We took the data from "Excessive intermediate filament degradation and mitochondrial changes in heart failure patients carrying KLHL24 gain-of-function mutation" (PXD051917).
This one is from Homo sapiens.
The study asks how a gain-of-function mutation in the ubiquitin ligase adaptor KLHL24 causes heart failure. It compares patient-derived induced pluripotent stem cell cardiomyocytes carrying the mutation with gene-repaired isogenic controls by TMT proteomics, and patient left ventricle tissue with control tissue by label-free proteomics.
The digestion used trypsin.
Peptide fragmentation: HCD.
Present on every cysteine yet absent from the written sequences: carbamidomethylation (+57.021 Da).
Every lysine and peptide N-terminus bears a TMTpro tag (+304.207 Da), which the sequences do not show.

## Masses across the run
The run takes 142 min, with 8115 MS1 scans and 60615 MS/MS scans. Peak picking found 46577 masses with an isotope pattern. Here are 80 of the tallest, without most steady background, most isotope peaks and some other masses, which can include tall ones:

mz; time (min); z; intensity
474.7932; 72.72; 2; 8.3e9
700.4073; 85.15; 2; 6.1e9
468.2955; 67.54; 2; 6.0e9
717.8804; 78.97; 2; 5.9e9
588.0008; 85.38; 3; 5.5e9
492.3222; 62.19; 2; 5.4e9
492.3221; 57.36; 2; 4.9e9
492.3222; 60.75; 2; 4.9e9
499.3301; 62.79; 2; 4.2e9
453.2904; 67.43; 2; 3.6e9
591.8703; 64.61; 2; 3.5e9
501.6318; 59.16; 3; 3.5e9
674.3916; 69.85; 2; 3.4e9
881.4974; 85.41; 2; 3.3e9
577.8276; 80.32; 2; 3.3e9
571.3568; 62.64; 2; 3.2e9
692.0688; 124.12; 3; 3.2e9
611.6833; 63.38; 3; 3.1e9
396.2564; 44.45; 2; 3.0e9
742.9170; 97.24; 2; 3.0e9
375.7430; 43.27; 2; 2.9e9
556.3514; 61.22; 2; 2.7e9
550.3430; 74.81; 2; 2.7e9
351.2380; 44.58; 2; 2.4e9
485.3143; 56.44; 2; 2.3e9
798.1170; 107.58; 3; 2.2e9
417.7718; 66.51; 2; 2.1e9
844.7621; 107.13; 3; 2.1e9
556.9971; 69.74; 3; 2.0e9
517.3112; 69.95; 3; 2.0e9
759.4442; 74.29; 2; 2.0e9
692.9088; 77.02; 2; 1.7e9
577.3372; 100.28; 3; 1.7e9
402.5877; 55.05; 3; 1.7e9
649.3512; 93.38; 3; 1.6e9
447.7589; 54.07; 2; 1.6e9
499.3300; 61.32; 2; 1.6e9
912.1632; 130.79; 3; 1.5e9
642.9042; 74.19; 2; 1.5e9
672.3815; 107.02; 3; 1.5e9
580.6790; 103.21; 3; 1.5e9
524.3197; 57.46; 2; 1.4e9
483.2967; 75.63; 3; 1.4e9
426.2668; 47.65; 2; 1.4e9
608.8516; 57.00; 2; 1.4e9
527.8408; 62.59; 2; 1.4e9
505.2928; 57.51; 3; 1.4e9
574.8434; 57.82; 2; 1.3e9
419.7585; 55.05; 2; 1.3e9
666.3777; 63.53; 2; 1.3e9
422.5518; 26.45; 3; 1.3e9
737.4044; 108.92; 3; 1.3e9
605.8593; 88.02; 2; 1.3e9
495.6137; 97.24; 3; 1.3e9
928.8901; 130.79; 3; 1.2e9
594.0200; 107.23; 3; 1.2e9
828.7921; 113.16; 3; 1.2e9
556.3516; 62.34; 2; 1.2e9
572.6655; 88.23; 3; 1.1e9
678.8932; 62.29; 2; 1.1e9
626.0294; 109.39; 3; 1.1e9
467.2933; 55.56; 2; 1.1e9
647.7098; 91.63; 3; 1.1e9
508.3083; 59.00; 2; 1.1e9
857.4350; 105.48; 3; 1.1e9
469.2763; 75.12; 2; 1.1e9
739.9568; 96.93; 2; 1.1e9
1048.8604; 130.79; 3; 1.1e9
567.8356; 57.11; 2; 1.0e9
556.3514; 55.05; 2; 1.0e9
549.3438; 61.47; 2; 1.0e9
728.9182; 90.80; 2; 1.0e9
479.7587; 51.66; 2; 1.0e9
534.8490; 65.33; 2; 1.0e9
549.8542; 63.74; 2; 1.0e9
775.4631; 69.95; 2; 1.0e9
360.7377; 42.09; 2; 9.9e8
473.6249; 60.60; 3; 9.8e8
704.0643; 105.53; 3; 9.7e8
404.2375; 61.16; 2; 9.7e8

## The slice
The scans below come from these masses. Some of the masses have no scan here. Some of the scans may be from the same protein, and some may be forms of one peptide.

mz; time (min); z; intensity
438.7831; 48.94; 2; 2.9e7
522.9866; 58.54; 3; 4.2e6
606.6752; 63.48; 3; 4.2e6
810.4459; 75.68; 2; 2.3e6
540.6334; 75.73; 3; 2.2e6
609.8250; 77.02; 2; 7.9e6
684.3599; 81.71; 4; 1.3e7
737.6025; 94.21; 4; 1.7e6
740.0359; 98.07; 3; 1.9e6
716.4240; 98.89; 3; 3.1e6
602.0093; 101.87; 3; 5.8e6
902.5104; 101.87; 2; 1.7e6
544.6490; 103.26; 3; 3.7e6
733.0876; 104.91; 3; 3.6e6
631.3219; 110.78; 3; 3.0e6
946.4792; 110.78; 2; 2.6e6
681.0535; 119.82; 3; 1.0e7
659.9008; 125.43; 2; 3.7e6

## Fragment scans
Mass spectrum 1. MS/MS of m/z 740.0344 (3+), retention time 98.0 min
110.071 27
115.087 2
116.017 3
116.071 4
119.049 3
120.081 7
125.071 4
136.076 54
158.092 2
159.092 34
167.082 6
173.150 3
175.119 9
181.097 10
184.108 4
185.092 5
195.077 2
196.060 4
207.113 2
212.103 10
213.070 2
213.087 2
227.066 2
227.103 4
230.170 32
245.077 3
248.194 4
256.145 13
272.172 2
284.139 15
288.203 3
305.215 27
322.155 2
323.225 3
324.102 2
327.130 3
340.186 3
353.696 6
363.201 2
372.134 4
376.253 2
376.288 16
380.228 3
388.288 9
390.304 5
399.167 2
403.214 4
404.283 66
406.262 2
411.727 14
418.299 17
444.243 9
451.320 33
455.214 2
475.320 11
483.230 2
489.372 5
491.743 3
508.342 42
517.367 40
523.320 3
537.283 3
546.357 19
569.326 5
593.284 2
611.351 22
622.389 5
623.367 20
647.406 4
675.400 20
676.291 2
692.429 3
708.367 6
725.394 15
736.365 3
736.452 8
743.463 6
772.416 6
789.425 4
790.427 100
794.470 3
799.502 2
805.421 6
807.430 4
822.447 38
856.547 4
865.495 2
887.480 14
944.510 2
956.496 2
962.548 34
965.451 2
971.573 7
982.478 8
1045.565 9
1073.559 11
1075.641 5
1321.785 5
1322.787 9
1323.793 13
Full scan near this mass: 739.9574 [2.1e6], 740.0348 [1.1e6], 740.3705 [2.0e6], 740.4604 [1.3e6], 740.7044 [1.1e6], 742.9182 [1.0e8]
Fragment matches:
  451.32 y1
  611.35 y2
  725.39 y3
  363.20 y3^2
  822.45 y4
  411.73 y4^2
  982.48 y5
  491.74 y5^2
  418.30 b1
  475.32 b2
  546.36 b3
  675.40 b4
  790.43 b5
  887.48 b6
  1073.56 b7
  708.37 y3-17
  805.42 y4-17
  403.21 y4-17^2
  965.45 y5-17
  483.23 y5-17^2
  772.42 b5-18
  390.30 a1
  647.41 a4
  1045.57 a7
  184.11 int. PN-28
  185.09 int. DP-28
  212.10 int. PN
  213.09 int. DP
  227.07 int. ED-18
  245.08 int. ED
  256.15 int. PW-28
  284.14 int. PW
  324.10 int. YC
  372.13 int. CPN
  399.17 int. DPW
  136.08 imm Y
  159.09 imm W
  305.22 cleaved tag
Putative peptide: LGAEDPWYCPNCK
Match confidence: confident
Alternative assignments: nothing close
Source protein: Ubiquitin carboxyl-terminal hydrolase 15 (USP15, Q9Y4E8)

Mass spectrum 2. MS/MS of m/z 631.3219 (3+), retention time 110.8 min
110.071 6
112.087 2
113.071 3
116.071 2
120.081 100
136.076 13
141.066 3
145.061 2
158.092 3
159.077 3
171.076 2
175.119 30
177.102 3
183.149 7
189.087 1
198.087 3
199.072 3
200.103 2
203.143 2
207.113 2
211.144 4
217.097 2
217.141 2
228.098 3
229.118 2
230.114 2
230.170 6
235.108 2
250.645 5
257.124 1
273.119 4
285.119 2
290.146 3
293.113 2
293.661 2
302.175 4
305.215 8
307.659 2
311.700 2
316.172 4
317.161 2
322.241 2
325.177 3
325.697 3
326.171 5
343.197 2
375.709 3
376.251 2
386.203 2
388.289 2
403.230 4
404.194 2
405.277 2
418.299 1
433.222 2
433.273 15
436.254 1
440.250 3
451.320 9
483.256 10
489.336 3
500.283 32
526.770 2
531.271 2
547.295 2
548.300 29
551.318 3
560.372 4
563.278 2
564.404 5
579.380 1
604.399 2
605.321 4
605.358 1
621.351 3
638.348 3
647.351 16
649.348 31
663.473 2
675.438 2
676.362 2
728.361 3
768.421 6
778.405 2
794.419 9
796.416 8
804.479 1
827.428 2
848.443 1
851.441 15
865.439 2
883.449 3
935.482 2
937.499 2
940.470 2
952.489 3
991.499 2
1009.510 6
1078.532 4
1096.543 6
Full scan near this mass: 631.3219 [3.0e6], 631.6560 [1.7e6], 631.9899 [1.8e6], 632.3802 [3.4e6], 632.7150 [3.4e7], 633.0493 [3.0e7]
Fragment matches:
  175.12 y1
  290.15 y2
  403.23 y3
  500.28 y4
  250.65 y4^2
  647.35 y5
  794.42 y6
  851.44 y7
  952.49 y8
  1009.51 y9
  1096.54 y10
  433.27 b1
  548.30 b2
  649.35 b3
  796.42 b4
  883.45 b5
  940.47 b6
  158.09 y1-17
  273.12 y2-17
  386.20 y3-17
  483.26 y4-17
  991.50 y9-18
  1078.53 y10-18
  531.27 b2-17
  778.41 b4-18
  865.44 b5-18
  405.28 a1
  621.35 a3
  768.42 a4
  141.07 int. GT-18
  145.06 int. SG
  159.08 int. GT
  183.15 int. PL-28
  207.11 int. FS-28
  211.14 int. PL
  217.10 int. FS-18
  229.12 int. LD
  235.11 int. FS
  326.17 int. PLD
  112.09 imm R-17
  120.08 imm F
  305.22 cleaved tag
Putative peptide: QDTFSGTGFFPLDR
Match confidence: confident
Alternative assignments: nothing close
Source protein: Ubiquitin carboxyl-terminal hydrolase 15 (USP15, Q9Y4E8)
Further peaks fit a co-eluting peptide: MYEVVYQIGTETR (3+, m/z 631.66): y5 563.28, y6 676.36, b3 728.36, b4 827.43

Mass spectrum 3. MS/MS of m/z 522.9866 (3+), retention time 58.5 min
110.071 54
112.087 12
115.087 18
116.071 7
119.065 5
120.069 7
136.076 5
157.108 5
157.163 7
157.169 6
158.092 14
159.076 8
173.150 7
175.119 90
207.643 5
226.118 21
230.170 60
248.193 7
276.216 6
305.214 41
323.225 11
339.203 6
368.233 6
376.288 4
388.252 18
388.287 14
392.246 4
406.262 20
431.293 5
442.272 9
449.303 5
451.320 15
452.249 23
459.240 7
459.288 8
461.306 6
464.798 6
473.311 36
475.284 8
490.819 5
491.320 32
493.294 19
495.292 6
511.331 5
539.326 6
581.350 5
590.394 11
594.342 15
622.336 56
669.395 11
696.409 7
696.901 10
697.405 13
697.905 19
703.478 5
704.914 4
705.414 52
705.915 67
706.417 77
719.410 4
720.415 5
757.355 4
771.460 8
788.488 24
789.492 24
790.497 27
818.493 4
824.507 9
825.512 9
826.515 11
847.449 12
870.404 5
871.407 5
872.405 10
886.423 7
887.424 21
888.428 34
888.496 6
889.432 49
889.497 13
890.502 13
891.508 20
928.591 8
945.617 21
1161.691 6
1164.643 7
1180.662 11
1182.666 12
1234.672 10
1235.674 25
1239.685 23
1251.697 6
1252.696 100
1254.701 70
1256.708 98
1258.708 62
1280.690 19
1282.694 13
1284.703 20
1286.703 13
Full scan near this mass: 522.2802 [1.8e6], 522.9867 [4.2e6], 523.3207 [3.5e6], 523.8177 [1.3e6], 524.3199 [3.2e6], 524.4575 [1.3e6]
Fragment matches:
  175.12 y1
  945.62 y5
  473.31 y5^2
  1161.69 y7
  581.35 y7^2
  406.26 b1
  493.29 b2
  622.34 b3
  847.45 b5
  157.11 y1-18
  158.09 y1-17
  590.39 y2-17
  703.48 y3-17
  928.59 y5-17
  464.80 y5-17^2
  475.28 b2-18
  594.34 a3
  112.09 imm R-17
  305.21 cleaved tag
Putative peptide: TSEPQLKR
Match confidence: confident
Alternative assignments: nothing close
Source protein: Uncharacterized protein C11orf98 (C11orf98, E9PRG8)

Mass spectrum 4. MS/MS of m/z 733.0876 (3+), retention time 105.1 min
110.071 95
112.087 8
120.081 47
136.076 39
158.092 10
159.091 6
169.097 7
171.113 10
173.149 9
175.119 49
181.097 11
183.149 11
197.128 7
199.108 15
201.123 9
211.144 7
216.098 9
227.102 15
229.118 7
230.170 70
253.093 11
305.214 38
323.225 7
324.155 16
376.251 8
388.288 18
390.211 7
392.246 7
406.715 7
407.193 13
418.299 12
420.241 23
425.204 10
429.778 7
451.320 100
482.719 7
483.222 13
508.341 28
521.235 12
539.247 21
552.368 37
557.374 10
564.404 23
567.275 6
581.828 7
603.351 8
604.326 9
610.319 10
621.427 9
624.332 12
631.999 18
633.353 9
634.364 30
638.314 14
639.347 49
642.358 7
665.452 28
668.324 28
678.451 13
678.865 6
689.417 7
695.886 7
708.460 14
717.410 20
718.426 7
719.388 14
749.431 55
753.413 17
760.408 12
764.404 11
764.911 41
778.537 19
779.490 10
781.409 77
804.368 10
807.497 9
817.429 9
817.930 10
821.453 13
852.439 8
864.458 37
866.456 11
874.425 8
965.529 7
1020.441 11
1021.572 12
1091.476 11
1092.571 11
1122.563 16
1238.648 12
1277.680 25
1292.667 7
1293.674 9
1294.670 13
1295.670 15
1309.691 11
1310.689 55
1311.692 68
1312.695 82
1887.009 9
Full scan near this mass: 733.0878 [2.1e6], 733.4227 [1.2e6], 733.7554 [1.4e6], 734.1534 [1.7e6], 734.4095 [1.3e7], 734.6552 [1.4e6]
Fragment matches:
  451.32 y1
  564.40 y2
  678.45 y3
  807.50 y4
  581.83 b8^2
  1277.68 b9
  639.35 b9^2
  695.89 b10^2
  760.41 b11^2
  817.43 b12^2
  557.37 b2-17
  216.10 int. SGA
  112.09 imm R-17
  120.08 imm F
  305.21 cleaved tag
  817.93 b12^2+i
Putative peptide: RIPSGAFEDLENLK
Match confidence: confident
Alternative assignments: nothing close
Source protein: Peroxidasin homolog (PXDN, Q92626)

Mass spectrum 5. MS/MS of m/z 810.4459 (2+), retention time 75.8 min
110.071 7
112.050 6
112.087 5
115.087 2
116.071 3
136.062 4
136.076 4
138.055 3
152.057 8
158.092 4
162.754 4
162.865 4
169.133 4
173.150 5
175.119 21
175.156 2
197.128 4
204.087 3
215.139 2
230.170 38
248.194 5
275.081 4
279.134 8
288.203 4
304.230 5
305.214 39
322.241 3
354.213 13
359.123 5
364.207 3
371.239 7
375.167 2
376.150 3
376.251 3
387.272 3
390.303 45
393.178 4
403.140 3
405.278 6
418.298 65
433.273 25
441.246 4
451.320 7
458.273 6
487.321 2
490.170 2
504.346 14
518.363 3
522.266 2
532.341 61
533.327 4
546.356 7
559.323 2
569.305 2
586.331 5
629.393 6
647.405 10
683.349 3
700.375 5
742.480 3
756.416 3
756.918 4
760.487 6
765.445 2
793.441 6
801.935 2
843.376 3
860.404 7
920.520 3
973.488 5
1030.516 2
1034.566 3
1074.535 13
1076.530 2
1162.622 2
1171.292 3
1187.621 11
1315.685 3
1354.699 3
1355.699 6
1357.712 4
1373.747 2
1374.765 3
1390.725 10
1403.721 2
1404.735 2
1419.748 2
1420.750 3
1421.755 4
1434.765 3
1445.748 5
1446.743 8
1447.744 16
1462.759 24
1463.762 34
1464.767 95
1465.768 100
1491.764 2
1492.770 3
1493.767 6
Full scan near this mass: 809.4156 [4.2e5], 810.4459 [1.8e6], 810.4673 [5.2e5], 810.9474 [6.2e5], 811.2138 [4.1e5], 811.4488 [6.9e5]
Fragment matches:
  175.12 y1
  371.24 y3
  458.27 y4
  586.33 y5
  700.38 y6
  860.40 y7
  973.49 y8
  1074.54 y9
  1187.62 y10
  433.27 b1
  546.36 b2
  647.41 b3
  760.49 b4
  920.52 b5
  1034.57 b6
  1162.62 b7
  158.09 y1-17
  354.21 y3-17
  441.25 y4-17
  569.31 y5-17
  683.35 y6-17
  843.38 y7-17
  629.39 b3-18
  742.48 b4-18
  405.28 a1
  518.36 a2
  801.94 precursor-17^2
  375.17 int. TIC
  403.14 int. CNQ
  490.17 int. CNQS
  112.09 imm R-17
  305.21 cleaved tag
Putative peptide: QITICNQSPVR
Match confidence: confident
Alternative assignments: nothing close
Source protein: Cadherin-3 (CDH3, P22223)

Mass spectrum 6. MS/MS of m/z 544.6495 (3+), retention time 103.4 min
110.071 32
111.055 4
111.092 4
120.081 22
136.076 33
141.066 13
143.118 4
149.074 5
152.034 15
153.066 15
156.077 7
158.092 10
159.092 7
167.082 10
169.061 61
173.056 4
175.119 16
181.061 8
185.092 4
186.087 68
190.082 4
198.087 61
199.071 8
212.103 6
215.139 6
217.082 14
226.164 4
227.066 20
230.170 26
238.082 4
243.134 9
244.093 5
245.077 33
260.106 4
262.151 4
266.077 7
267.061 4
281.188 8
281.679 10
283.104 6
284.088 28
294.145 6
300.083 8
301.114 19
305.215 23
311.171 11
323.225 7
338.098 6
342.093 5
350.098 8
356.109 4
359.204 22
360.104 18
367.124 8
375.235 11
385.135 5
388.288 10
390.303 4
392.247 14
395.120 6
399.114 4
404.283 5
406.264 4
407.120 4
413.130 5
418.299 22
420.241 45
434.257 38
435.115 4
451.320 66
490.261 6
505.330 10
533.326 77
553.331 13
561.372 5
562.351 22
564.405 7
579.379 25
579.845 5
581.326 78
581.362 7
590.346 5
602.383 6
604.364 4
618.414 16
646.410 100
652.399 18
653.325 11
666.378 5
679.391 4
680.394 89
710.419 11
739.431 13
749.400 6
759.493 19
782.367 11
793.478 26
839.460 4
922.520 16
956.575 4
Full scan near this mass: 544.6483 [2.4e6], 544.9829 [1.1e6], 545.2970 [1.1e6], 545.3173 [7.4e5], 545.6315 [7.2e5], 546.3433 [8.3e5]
Fragment matches:
  451.32 y1
  226.16 y1^2
  579.38 y2
  710.42 y3
  839.46 y4
  434.26 b1
  581.33 b2
  680.39 b3
  793.48 b4
  922.52 b5
  561.37 y2-18
  562.35 y2-17
  281.68 y2-17^2
  406.26 a1
  553.33 a2
  652.40 a3
  120.08 imm F
  305.22 cleaved tag
Putative peptide: EFVLEMQK
Match confidence: confident
Alternative assignments: nothing close
Source protein: Peroxidasin homolog (PXDN, Q92626)
Further peaks fit a co-eluting peptide: LYTGLEYDLSR (3+, m/z 545.30): y1 175.12, y2 262.15, y3 375.24, y4 490.26, b2 581.36, y5 653.33, b4 739.43, y6 782.37

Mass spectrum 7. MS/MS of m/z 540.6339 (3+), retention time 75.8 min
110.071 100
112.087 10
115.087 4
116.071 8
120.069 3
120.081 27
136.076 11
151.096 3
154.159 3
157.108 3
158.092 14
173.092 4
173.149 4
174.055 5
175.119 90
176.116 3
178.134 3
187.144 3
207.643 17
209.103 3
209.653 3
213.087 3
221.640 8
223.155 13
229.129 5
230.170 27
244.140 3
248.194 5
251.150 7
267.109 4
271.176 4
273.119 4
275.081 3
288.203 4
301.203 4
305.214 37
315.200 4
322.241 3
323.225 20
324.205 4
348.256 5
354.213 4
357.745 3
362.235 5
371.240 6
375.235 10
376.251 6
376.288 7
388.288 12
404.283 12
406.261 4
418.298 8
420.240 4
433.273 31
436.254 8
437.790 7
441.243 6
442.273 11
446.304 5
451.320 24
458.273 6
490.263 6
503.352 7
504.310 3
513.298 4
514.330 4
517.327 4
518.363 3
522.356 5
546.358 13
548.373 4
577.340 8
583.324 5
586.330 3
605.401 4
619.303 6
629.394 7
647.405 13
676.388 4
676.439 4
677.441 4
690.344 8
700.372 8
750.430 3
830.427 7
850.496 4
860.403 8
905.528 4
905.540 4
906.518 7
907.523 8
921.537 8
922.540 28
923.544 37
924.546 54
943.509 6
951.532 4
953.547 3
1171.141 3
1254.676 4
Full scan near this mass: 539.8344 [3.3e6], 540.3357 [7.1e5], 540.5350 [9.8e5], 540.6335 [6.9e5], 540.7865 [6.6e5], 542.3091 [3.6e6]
Same neutral mass as scan 5, at another charge and at about the same time. Shared peaks include that scan's b2, b3, y1, y3, y4, y5, y6 and y7.
Fragment matches:
  175.12 y1
  371.24 y3
  458.27 y4
  586.33 y5
  700.37 y6
  860.40 y7
  433.27 b1
  546.36 b2
  647.41 b3
  157.11 y1-18
  158.09 y1-17
  354.21 y3-17
  441.24 y4-17
  629.39 b3-18
  518.36 a2
  112.09 imm R-17
  305.21 cleaved tag
Putative peptide: QITICNQSPVR
Match confidence: confident
Alternative assignments: nothing close
Source protein: Cadherin-3 (CDH3, P22223)

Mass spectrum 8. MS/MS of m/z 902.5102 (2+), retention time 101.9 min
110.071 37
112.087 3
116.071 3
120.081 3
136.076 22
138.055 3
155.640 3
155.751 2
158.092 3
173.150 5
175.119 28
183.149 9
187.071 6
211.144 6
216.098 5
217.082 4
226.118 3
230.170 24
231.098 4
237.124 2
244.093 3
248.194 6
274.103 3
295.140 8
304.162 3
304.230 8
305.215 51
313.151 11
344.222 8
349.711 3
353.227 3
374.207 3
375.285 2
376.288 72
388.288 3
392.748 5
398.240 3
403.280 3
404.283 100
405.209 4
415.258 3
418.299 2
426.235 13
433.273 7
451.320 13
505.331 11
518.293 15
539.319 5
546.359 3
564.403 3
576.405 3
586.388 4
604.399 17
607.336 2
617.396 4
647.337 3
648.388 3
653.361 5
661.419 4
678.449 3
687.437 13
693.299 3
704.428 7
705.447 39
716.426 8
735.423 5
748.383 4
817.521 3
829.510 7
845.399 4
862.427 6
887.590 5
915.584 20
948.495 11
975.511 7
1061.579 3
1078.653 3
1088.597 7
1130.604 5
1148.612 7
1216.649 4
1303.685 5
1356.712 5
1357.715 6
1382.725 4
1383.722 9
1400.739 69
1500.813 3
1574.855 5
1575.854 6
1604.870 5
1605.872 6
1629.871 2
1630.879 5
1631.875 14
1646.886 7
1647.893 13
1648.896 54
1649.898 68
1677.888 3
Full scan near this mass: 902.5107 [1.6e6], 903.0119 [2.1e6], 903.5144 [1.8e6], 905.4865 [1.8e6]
Fragment matches:
  175.12 y1
  304.16 y2
  405.21 y3
  518.29 y4
  647.34 y5
  748.38 y6
  862.43 y7
  975.51 y8
  1088.60 y9
  1216.65 y10
  1303.69 y11
  1400.74 y12
  404.28 b1
  716.43 b4
  829.51 b5
  158.09 y1-17
  845.40 y7-17
  1382.73 y12-18
  1383.72 y12-17
  376.29 a1
  295.14 int. PSQ-18
  313.15 int. PSQ
  426.24 int. PSQL
  539.32 int. PSQLL
  653.36 int. PSQLLN
  112.09 imm R-17
  305.22 cleaved tag
Putative peptide: VPSQLLNTELTER
Match confidence: confident
Alternative assignments: nothing close
Source protein: Peroxidasin homolog (PXDN, Q92626)
Further peaks fit a co-eluting peptide: QLASEDISHITPTQGFNIK (3+, m/z 903.17): y1 451.32, b2 546.36, y2 564.40, b3 617.40, y3 678.45, b4 704.43, b6 948.50, b7 1061.58, b8 1148.61

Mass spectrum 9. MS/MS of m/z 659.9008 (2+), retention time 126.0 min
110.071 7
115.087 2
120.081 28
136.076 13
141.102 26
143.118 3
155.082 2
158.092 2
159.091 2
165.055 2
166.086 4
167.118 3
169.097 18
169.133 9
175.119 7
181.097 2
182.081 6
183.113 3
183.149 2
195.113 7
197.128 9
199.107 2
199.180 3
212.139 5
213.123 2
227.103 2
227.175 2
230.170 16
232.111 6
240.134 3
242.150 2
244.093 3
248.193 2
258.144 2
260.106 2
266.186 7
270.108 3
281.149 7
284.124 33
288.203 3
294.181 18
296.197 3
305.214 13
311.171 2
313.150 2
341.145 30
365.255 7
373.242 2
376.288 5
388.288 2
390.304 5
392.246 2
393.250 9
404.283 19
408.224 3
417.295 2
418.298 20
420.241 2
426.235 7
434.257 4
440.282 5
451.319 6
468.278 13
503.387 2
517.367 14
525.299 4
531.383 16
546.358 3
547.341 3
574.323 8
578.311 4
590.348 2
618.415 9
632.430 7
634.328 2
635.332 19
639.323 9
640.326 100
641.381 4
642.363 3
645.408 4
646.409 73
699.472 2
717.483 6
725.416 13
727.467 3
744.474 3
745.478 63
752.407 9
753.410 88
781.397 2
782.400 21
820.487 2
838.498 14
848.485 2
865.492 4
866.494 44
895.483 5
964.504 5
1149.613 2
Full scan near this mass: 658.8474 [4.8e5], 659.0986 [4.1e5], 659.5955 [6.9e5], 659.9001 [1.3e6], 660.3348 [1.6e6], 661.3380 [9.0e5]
Fragment matches: -
Putative peptide: no peptide assigned

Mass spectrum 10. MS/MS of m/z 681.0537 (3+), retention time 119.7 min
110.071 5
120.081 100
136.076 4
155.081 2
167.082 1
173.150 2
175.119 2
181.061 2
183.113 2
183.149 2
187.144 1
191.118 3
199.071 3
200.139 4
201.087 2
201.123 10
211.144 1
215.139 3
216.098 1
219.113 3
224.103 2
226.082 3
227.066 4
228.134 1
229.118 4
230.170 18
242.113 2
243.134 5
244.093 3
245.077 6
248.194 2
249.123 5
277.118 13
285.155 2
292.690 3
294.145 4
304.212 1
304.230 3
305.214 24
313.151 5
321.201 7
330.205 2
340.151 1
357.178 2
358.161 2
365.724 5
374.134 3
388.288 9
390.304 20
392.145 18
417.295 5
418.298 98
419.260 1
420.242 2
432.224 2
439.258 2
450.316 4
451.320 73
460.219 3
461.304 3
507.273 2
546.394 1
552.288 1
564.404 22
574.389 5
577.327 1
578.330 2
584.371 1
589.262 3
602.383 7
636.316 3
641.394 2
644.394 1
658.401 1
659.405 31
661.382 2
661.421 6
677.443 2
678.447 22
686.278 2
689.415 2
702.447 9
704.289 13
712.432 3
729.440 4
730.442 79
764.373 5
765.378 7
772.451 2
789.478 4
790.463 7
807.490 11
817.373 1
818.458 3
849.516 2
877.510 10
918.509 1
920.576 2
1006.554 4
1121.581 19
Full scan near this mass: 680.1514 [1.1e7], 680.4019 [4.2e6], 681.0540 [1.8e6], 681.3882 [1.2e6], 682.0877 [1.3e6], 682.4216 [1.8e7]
Compared with scan 4, this peptide measures about 156.10 Da lighter. Shared peaks include scan 4's y1, y2, y3 and y4. Moved by the same mass: scan 4's b9 to 1121.58 (b8 here).
Fragment matches:
  451.32 y1
  564.40 y2
  678.45 y3
  807.49 y4
  920.58 y5
  418.30 b1
  602.38 b3
  659.41 b4
  730.44 b5
  877.51 b6
  1006.55 b7
  1121.58 b8
  546.39 y2-18
  661.42 y3-17
  789.48 y4-18
  790.46 y4-17
  584.37 b3-18
  641.39 b4-18
  712.43 b5-18
  390.30 a1
  574.39 a3
  702.45 a5
  849.52 a6
  191.12 int. AF-28
  200.14 int. NL-28
  201.12 int. DL-28
  215.14 int. LE-28
  216.10 int. SGA
  219.11 int. AF
  224.10 int. PSG-18
  226.08 int. EN-18
  227.07 int. ED-18
  228.13 int. NL
  229.12 int. DL
  242.11 int. PSG
  243.13 int. LE
  244.09 int. EN
  245.08 int. ED
  249.12 int. FE-28
  277.12 int. FE
  313.15 int. PSGA
  340.15 int. EDL-18
  357.18 int. LEN
  358.16 int. EDL
  374.13 int. FED-18
  392.15 int. FED
  460.22 int. PSGAF
  589.26 int. PSGAFE
  120.08 imm F
  305.21 cleaved tag
Putative peptide: IPSGAFEDLENLK
Match confidence: confident
Alternative assignments: nothing close
Source protein: Peroxidasin homolog (PXDN, Q92626)

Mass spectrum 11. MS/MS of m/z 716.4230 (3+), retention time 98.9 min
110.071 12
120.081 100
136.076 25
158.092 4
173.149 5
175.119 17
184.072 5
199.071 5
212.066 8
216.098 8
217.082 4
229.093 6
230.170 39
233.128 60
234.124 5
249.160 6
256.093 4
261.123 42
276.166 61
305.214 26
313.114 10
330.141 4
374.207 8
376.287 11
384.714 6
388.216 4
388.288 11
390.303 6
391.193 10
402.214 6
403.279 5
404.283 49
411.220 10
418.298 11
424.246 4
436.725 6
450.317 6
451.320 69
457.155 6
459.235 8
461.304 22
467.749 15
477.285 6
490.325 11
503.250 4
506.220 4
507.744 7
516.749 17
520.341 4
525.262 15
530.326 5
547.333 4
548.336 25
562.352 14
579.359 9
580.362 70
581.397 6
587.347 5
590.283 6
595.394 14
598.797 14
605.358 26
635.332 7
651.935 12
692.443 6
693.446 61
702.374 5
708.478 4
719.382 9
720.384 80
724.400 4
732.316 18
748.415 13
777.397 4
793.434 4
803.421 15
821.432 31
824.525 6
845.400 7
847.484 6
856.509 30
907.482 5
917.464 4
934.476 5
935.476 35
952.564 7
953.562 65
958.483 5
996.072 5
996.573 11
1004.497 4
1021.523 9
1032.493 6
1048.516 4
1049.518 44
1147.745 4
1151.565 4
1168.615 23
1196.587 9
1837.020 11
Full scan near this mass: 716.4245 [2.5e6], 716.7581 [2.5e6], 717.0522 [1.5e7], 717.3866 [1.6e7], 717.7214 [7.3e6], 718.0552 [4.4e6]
Fragment matches:
  175.12 y1
  276.17 y2
  391.19 y3
  506.22 y4
  732.32 y6
  845.40 y7
  958.48 y8
  1168.62 y10
  418.30 b1
  490.33 b3^2
  595.39 b5^2
  651.94 b6^2
  708.48 b7^2
  158.09 y1-17
  390.30 a1
  305.21 cleaved tag
Putative peptide: IKEPLLLPEDDTR
Match confidence: probable
Alternative assignments: nothing close
Source protein: Cadherin-3 (CDH3, P22223)
Further peaks fit a co-eluting peptide: VGSGDTNNFPYLEK (3+, m/z 717.05): y1 451.32, b2 461.30, b3 548.34, y2 580.36, b4 605.36, y3 693.45, b5 720.38, b6 821.43, y4 856.51, b7 935.48, y5 953.56, b8 1049.52, b9 1196.59

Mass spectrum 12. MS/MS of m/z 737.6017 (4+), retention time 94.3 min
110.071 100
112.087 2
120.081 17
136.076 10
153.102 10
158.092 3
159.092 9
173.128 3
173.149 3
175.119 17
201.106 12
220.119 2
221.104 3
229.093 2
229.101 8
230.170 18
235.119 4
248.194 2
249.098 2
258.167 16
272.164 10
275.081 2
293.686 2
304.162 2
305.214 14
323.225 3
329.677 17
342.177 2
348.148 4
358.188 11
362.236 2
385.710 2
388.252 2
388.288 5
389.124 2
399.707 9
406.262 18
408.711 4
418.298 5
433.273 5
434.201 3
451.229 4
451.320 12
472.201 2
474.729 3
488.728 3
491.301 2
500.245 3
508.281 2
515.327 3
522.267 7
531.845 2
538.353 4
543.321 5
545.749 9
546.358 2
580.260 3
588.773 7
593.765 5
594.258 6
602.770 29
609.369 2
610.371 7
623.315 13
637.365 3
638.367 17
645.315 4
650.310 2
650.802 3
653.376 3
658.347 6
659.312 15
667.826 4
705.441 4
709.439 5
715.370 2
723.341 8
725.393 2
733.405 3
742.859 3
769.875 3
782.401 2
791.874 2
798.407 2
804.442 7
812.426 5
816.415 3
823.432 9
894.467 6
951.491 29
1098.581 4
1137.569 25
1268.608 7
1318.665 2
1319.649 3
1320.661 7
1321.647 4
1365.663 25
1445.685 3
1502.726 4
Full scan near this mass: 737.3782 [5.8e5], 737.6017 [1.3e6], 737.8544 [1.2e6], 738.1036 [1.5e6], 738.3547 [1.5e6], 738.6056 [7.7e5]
Fragment matches:
  175.12 y1
  304.16 y2
  451.23 y3
  522.27 y4
  623.32 y5
  823.43 y7
  894.47 y8
  951.49 y9
  1137.57 y10
  1268.61 y11
  1365.66 y12
  1502.73 y13
  406.26 b1
  543.32 b2
  272.16 b2^2
  658.35 b3
  329.68 b3^2
  715.37 b4
  358.19 b4^2
  816.42 b5
  408.71 b5^2
  488.73 b6^2
  545.75 b7^2
  602.77 b8^2
  659.31 b9^2
  1445.69 b10
  723.34 b10^2
  791.87 b11^2
  158.09 y1-17
  434.20 y3-17
  742.86 y13-18^2
  798.41 b5-18
  399.71 b5-18^2
  593.77 b8-18^2
  594.26 b8-17^2
  650.31 b9-18^2
  650.80 b9-17^2
  515.33 a2
  201.11 int. PM-28
  229.09 int. NN
  229.10 int. PM
  235.12 int. HP
  275.08 int. CN
  342.18 int. NNL
  389.12 int. CNN
  472.20 int. PMWG
  110.07 imm H
  112.09 imm R-17
  120.08 imm F
  159.09 imm W
  305.21 cleaved tag
Putative peptide: THDGTCNNLQHPMWGASLTAFER
Match confidence: confident
Alternative assignments: nothing close
Source protein: Peroxidasin homolog (PXDN, Q92626)

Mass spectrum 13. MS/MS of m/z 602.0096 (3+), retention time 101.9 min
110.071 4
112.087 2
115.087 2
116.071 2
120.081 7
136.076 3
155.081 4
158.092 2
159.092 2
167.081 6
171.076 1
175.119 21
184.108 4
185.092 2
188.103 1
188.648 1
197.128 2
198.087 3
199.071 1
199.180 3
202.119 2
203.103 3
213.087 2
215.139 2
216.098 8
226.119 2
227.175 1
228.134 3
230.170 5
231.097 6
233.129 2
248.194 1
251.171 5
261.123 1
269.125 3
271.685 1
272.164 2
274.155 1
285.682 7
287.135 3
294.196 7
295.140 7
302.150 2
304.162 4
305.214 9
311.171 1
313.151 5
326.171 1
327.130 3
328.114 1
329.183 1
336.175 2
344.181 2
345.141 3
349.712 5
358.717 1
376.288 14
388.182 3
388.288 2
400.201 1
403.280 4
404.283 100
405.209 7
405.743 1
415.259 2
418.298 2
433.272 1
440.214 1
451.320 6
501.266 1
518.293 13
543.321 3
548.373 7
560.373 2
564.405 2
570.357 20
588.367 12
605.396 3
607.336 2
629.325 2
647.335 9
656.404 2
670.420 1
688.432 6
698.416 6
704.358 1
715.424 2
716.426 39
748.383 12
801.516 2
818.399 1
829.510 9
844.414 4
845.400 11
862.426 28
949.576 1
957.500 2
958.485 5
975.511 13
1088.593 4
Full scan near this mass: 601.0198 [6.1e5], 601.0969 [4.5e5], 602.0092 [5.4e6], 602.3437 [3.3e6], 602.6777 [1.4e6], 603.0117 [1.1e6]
The same neutral mass as scan 8, at another charge and at about the same time. Recurring here: scan 8's y2, y3, y4, y5, y6, y7, y8 and y9.
Fragment matches:
  175.12 y1
  304.16 y2
  405.21 y3
  518.29 y4
  647.34 y5
  748.38 y6
  862.43 y7
  975.51 y8
  1088.59 y9
  404.28 b1
  588.37 b3
  716.43 b4
  829.51 b5
  158.09 y1-17
  287.14 y2-17
  388.18 y3-17
  501.27 y4-17
  629.33 y5-18
  844.41 y7-18
  845.40 y7-17
  957.50 y8-18
  958.49 y8-17
  570.36 b3-18
  698.42 b4-18
  376.29 a1
  560.37 a3
  688.43 a4
  801.52 a5
  167.08 int. PS-18
  185.09 int. PS
  188.10 int. SQ-28
  197.13 int. LT-18
  198.09 int. SQ-18
  199.18 int. LL-28
  203.10 int. TE-28
  213.09 int. TE-18
  215.14 int. LT
  216.10 int. SQ
  227.18 int. LL
  228.13 int. LN
  231.10 int. TE
  295.14 int. PSQ-18
  311.17 int. SQL-18
  313.15 int. PSQ
  326.17 int. TEL-18
  327.13 int. NTE-18
  329.18 int. SQL
  344.18 int. TEL
  345.14 int. NTE
  112.09 imm R-17
  305.21 cleaved tag
Putative peptide: VPSQLLNTELTER
Match confidence: confident
Alternative assignments: nothing close
Source protein: Peroxidasin homolog (PXDN, Q92626)

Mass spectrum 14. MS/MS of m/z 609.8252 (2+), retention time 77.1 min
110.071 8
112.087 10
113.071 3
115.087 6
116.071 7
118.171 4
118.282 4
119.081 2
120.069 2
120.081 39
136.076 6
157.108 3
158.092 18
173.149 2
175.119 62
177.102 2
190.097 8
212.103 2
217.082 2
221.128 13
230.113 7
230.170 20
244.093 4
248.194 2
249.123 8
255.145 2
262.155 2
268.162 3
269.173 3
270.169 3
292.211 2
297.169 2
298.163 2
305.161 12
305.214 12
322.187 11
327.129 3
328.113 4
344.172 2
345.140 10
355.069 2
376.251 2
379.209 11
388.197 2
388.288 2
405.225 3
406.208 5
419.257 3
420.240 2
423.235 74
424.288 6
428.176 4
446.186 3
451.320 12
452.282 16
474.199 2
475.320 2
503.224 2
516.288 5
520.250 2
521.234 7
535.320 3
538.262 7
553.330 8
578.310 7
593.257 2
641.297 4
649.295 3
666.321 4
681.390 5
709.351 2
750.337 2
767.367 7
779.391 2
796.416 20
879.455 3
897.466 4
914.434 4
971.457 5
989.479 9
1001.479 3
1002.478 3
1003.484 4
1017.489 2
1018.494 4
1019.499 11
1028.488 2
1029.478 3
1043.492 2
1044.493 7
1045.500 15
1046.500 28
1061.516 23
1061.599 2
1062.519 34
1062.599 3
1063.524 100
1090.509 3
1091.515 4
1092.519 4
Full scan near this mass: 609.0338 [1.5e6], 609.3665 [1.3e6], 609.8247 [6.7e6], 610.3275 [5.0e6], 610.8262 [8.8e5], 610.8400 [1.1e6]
Fragment matches:
  175.12 y1
  322.19 y2
  423.24 y3
  538.26 y4
  666.32 y5
  767.37 y6
  452.28 b1
  553.33 b2
  681.39 b3
  796.42 b4
  897.47 b5
  157.11 y1-18
  158.09 y1-17
  305.16 y2-17
  405.23 y3-18
  406.21 y3-17
  520.25 y4-18
  521.23 y4-17
  649.30 y5-17
  750.34 y6-17
  535.32 b2-18
  779.39 b4-17
  879.46 b5-18
  424.29 a1
  327.13 int. TQD-18
  345.14 int. TQD
  446.19 int. TQDT
  112.09 imm R-17
  120.08 imm F
  305.21 cleaved tag
Putative peptide: FTQDTFR
Match confidence: confident
Alternative assignments: nothing close
Source protein: Cadherin-3 (CDH3, P22223)

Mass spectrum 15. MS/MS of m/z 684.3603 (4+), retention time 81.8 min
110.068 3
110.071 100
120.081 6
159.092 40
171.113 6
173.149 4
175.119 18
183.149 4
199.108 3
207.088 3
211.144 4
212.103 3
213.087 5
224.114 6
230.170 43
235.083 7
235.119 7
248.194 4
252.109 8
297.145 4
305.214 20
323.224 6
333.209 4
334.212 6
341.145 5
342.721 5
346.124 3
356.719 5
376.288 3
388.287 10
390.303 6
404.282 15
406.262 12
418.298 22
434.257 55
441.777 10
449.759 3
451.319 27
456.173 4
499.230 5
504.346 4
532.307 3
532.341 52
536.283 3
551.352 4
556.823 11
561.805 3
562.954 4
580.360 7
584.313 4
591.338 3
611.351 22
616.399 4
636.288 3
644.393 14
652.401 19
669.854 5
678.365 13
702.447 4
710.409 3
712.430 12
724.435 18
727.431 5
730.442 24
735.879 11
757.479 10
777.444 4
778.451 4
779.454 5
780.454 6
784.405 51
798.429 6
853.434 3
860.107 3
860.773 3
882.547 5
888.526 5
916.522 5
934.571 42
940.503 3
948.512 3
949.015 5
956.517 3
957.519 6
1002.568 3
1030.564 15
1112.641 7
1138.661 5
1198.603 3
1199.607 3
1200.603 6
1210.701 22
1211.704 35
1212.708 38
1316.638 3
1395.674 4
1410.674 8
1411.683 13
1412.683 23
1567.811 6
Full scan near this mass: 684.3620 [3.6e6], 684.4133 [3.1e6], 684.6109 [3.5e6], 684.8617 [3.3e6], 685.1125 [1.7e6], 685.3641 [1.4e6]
Fragment matches:
  175.12 y1
  406.26 y4^2
  882.55 y5
  441.78 y5^2
  1112.64 y7
  556.82 y7^2
  678.37 y9^2
  735.88 y10^2
  1567.81 y11
  784.41 y11^2
  418.30 b1
  532.34 b2
  730.44 b4
  916.52 b5
  1030.56 b6
  584.31 b7^2
  669.85 y9-17^2
  712.43 b4-18
  390.30 a1
  504.35 a2
  702.45 a4
  888.53 a5
  1002.57 a6
  341.15 int. PDQ
  346.12 int. DTE
  456.17 int. PDQD
  499.23 int. NPTW
  636.29 int. PTWNH
  110.07 imm H
  120.08 imm F
  159.09 imm W
  305.21 cleaved tag
Putative peptide: LNPTWNHPDQDTEAGFKR
Match confidence: confident
Alternative assignments: nothing close
Source protein: MYG1 exonuclease (MYG1, Q9HB07)

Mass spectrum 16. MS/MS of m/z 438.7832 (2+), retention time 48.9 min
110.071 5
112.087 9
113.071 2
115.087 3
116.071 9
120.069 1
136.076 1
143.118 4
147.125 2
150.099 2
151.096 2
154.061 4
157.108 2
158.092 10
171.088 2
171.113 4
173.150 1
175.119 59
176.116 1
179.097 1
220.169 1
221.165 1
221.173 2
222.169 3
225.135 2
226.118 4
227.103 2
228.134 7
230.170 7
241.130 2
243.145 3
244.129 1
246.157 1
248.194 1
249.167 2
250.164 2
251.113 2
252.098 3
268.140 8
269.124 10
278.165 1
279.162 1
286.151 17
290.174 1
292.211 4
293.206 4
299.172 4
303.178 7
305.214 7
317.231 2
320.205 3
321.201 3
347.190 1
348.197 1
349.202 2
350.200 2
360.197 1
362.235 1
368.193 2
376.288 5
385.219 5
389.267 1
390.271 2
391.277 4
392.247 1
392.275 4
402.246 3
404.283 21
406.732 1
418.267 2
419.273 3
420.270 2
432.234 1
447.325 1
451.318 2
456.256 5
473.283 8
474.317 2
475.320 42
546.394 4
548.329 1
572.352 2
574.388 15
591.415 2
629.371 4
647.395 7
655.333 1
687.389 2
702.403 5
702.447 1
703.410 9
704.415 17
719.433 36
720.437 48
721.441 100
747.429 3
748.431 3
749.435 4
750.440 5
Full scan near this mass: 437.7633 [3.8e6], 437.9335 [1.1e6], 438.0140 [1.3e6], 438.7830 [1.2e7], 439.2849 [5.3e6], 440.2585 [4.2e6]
Fragment matches: -
Putative peptide: unknown

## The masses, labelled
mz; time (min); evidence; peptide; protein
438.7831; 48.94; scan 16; unknown; -
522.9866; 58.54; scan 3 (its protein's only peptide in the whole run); TSEPQLKR; C11orf98 (rests on one peptide)
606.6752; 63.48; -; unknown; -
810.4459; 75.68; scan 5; QITICNQSPVR; CDH3
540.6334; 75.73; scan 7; QITICNQSPVR; CDH3
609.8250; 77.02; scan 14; FTQDTFR; CDH3
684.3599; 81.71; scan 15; LNPTWNHPDQDTEAGFKR; MYG1
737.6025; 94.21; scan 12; THDGTCNNLQHPMWGASLTAFER; PXDN
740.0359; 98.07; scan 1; LGAEDPWYCPNCK; USP15
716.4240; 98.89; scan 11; IKEPLLLPEDDTR; CDH3
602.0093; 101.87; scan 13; VPSQLLNTELTER; PXDN
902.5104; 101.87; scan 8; VPSQLLNTELTER; PXDN
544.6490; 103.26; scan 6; EFVLEMQK; PXDN
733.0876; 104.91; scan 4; RIPSGAFEDLENLK; PXDN
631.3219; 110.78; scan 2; QDTFSGTGFFPLDR; USP15
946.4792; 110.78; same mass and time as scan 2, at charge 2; QDTFSGTGFFPLDR; USP15
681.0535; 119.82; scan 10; IPSGAFEDLENLK; PXDN
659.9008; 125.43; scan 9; unknown; -

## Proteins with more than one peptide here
- Scans 1 and 2: 2 peptides of Ubiquitin carboxyl-terminal hydrolase 15 (USP15, Q9Y4E8). These scans cover residues 801-813 and 933-946 of its 981 residues.
- Scans 4, 6, 8, 10, 12 and 13: 5 peptides of Peroxidasin homolog (PXDN, Q92626). These scans cover residues 100-113, 743-765, 1130-1142 and 1387-1394 of its 1479 residues.
- Scans 5, 7, 11 and 14: 3 peptides of Cadherin-3 (CDH3, P22223). These scans cover residues 215-221, 552-562 and 683-695 of its 829 residues.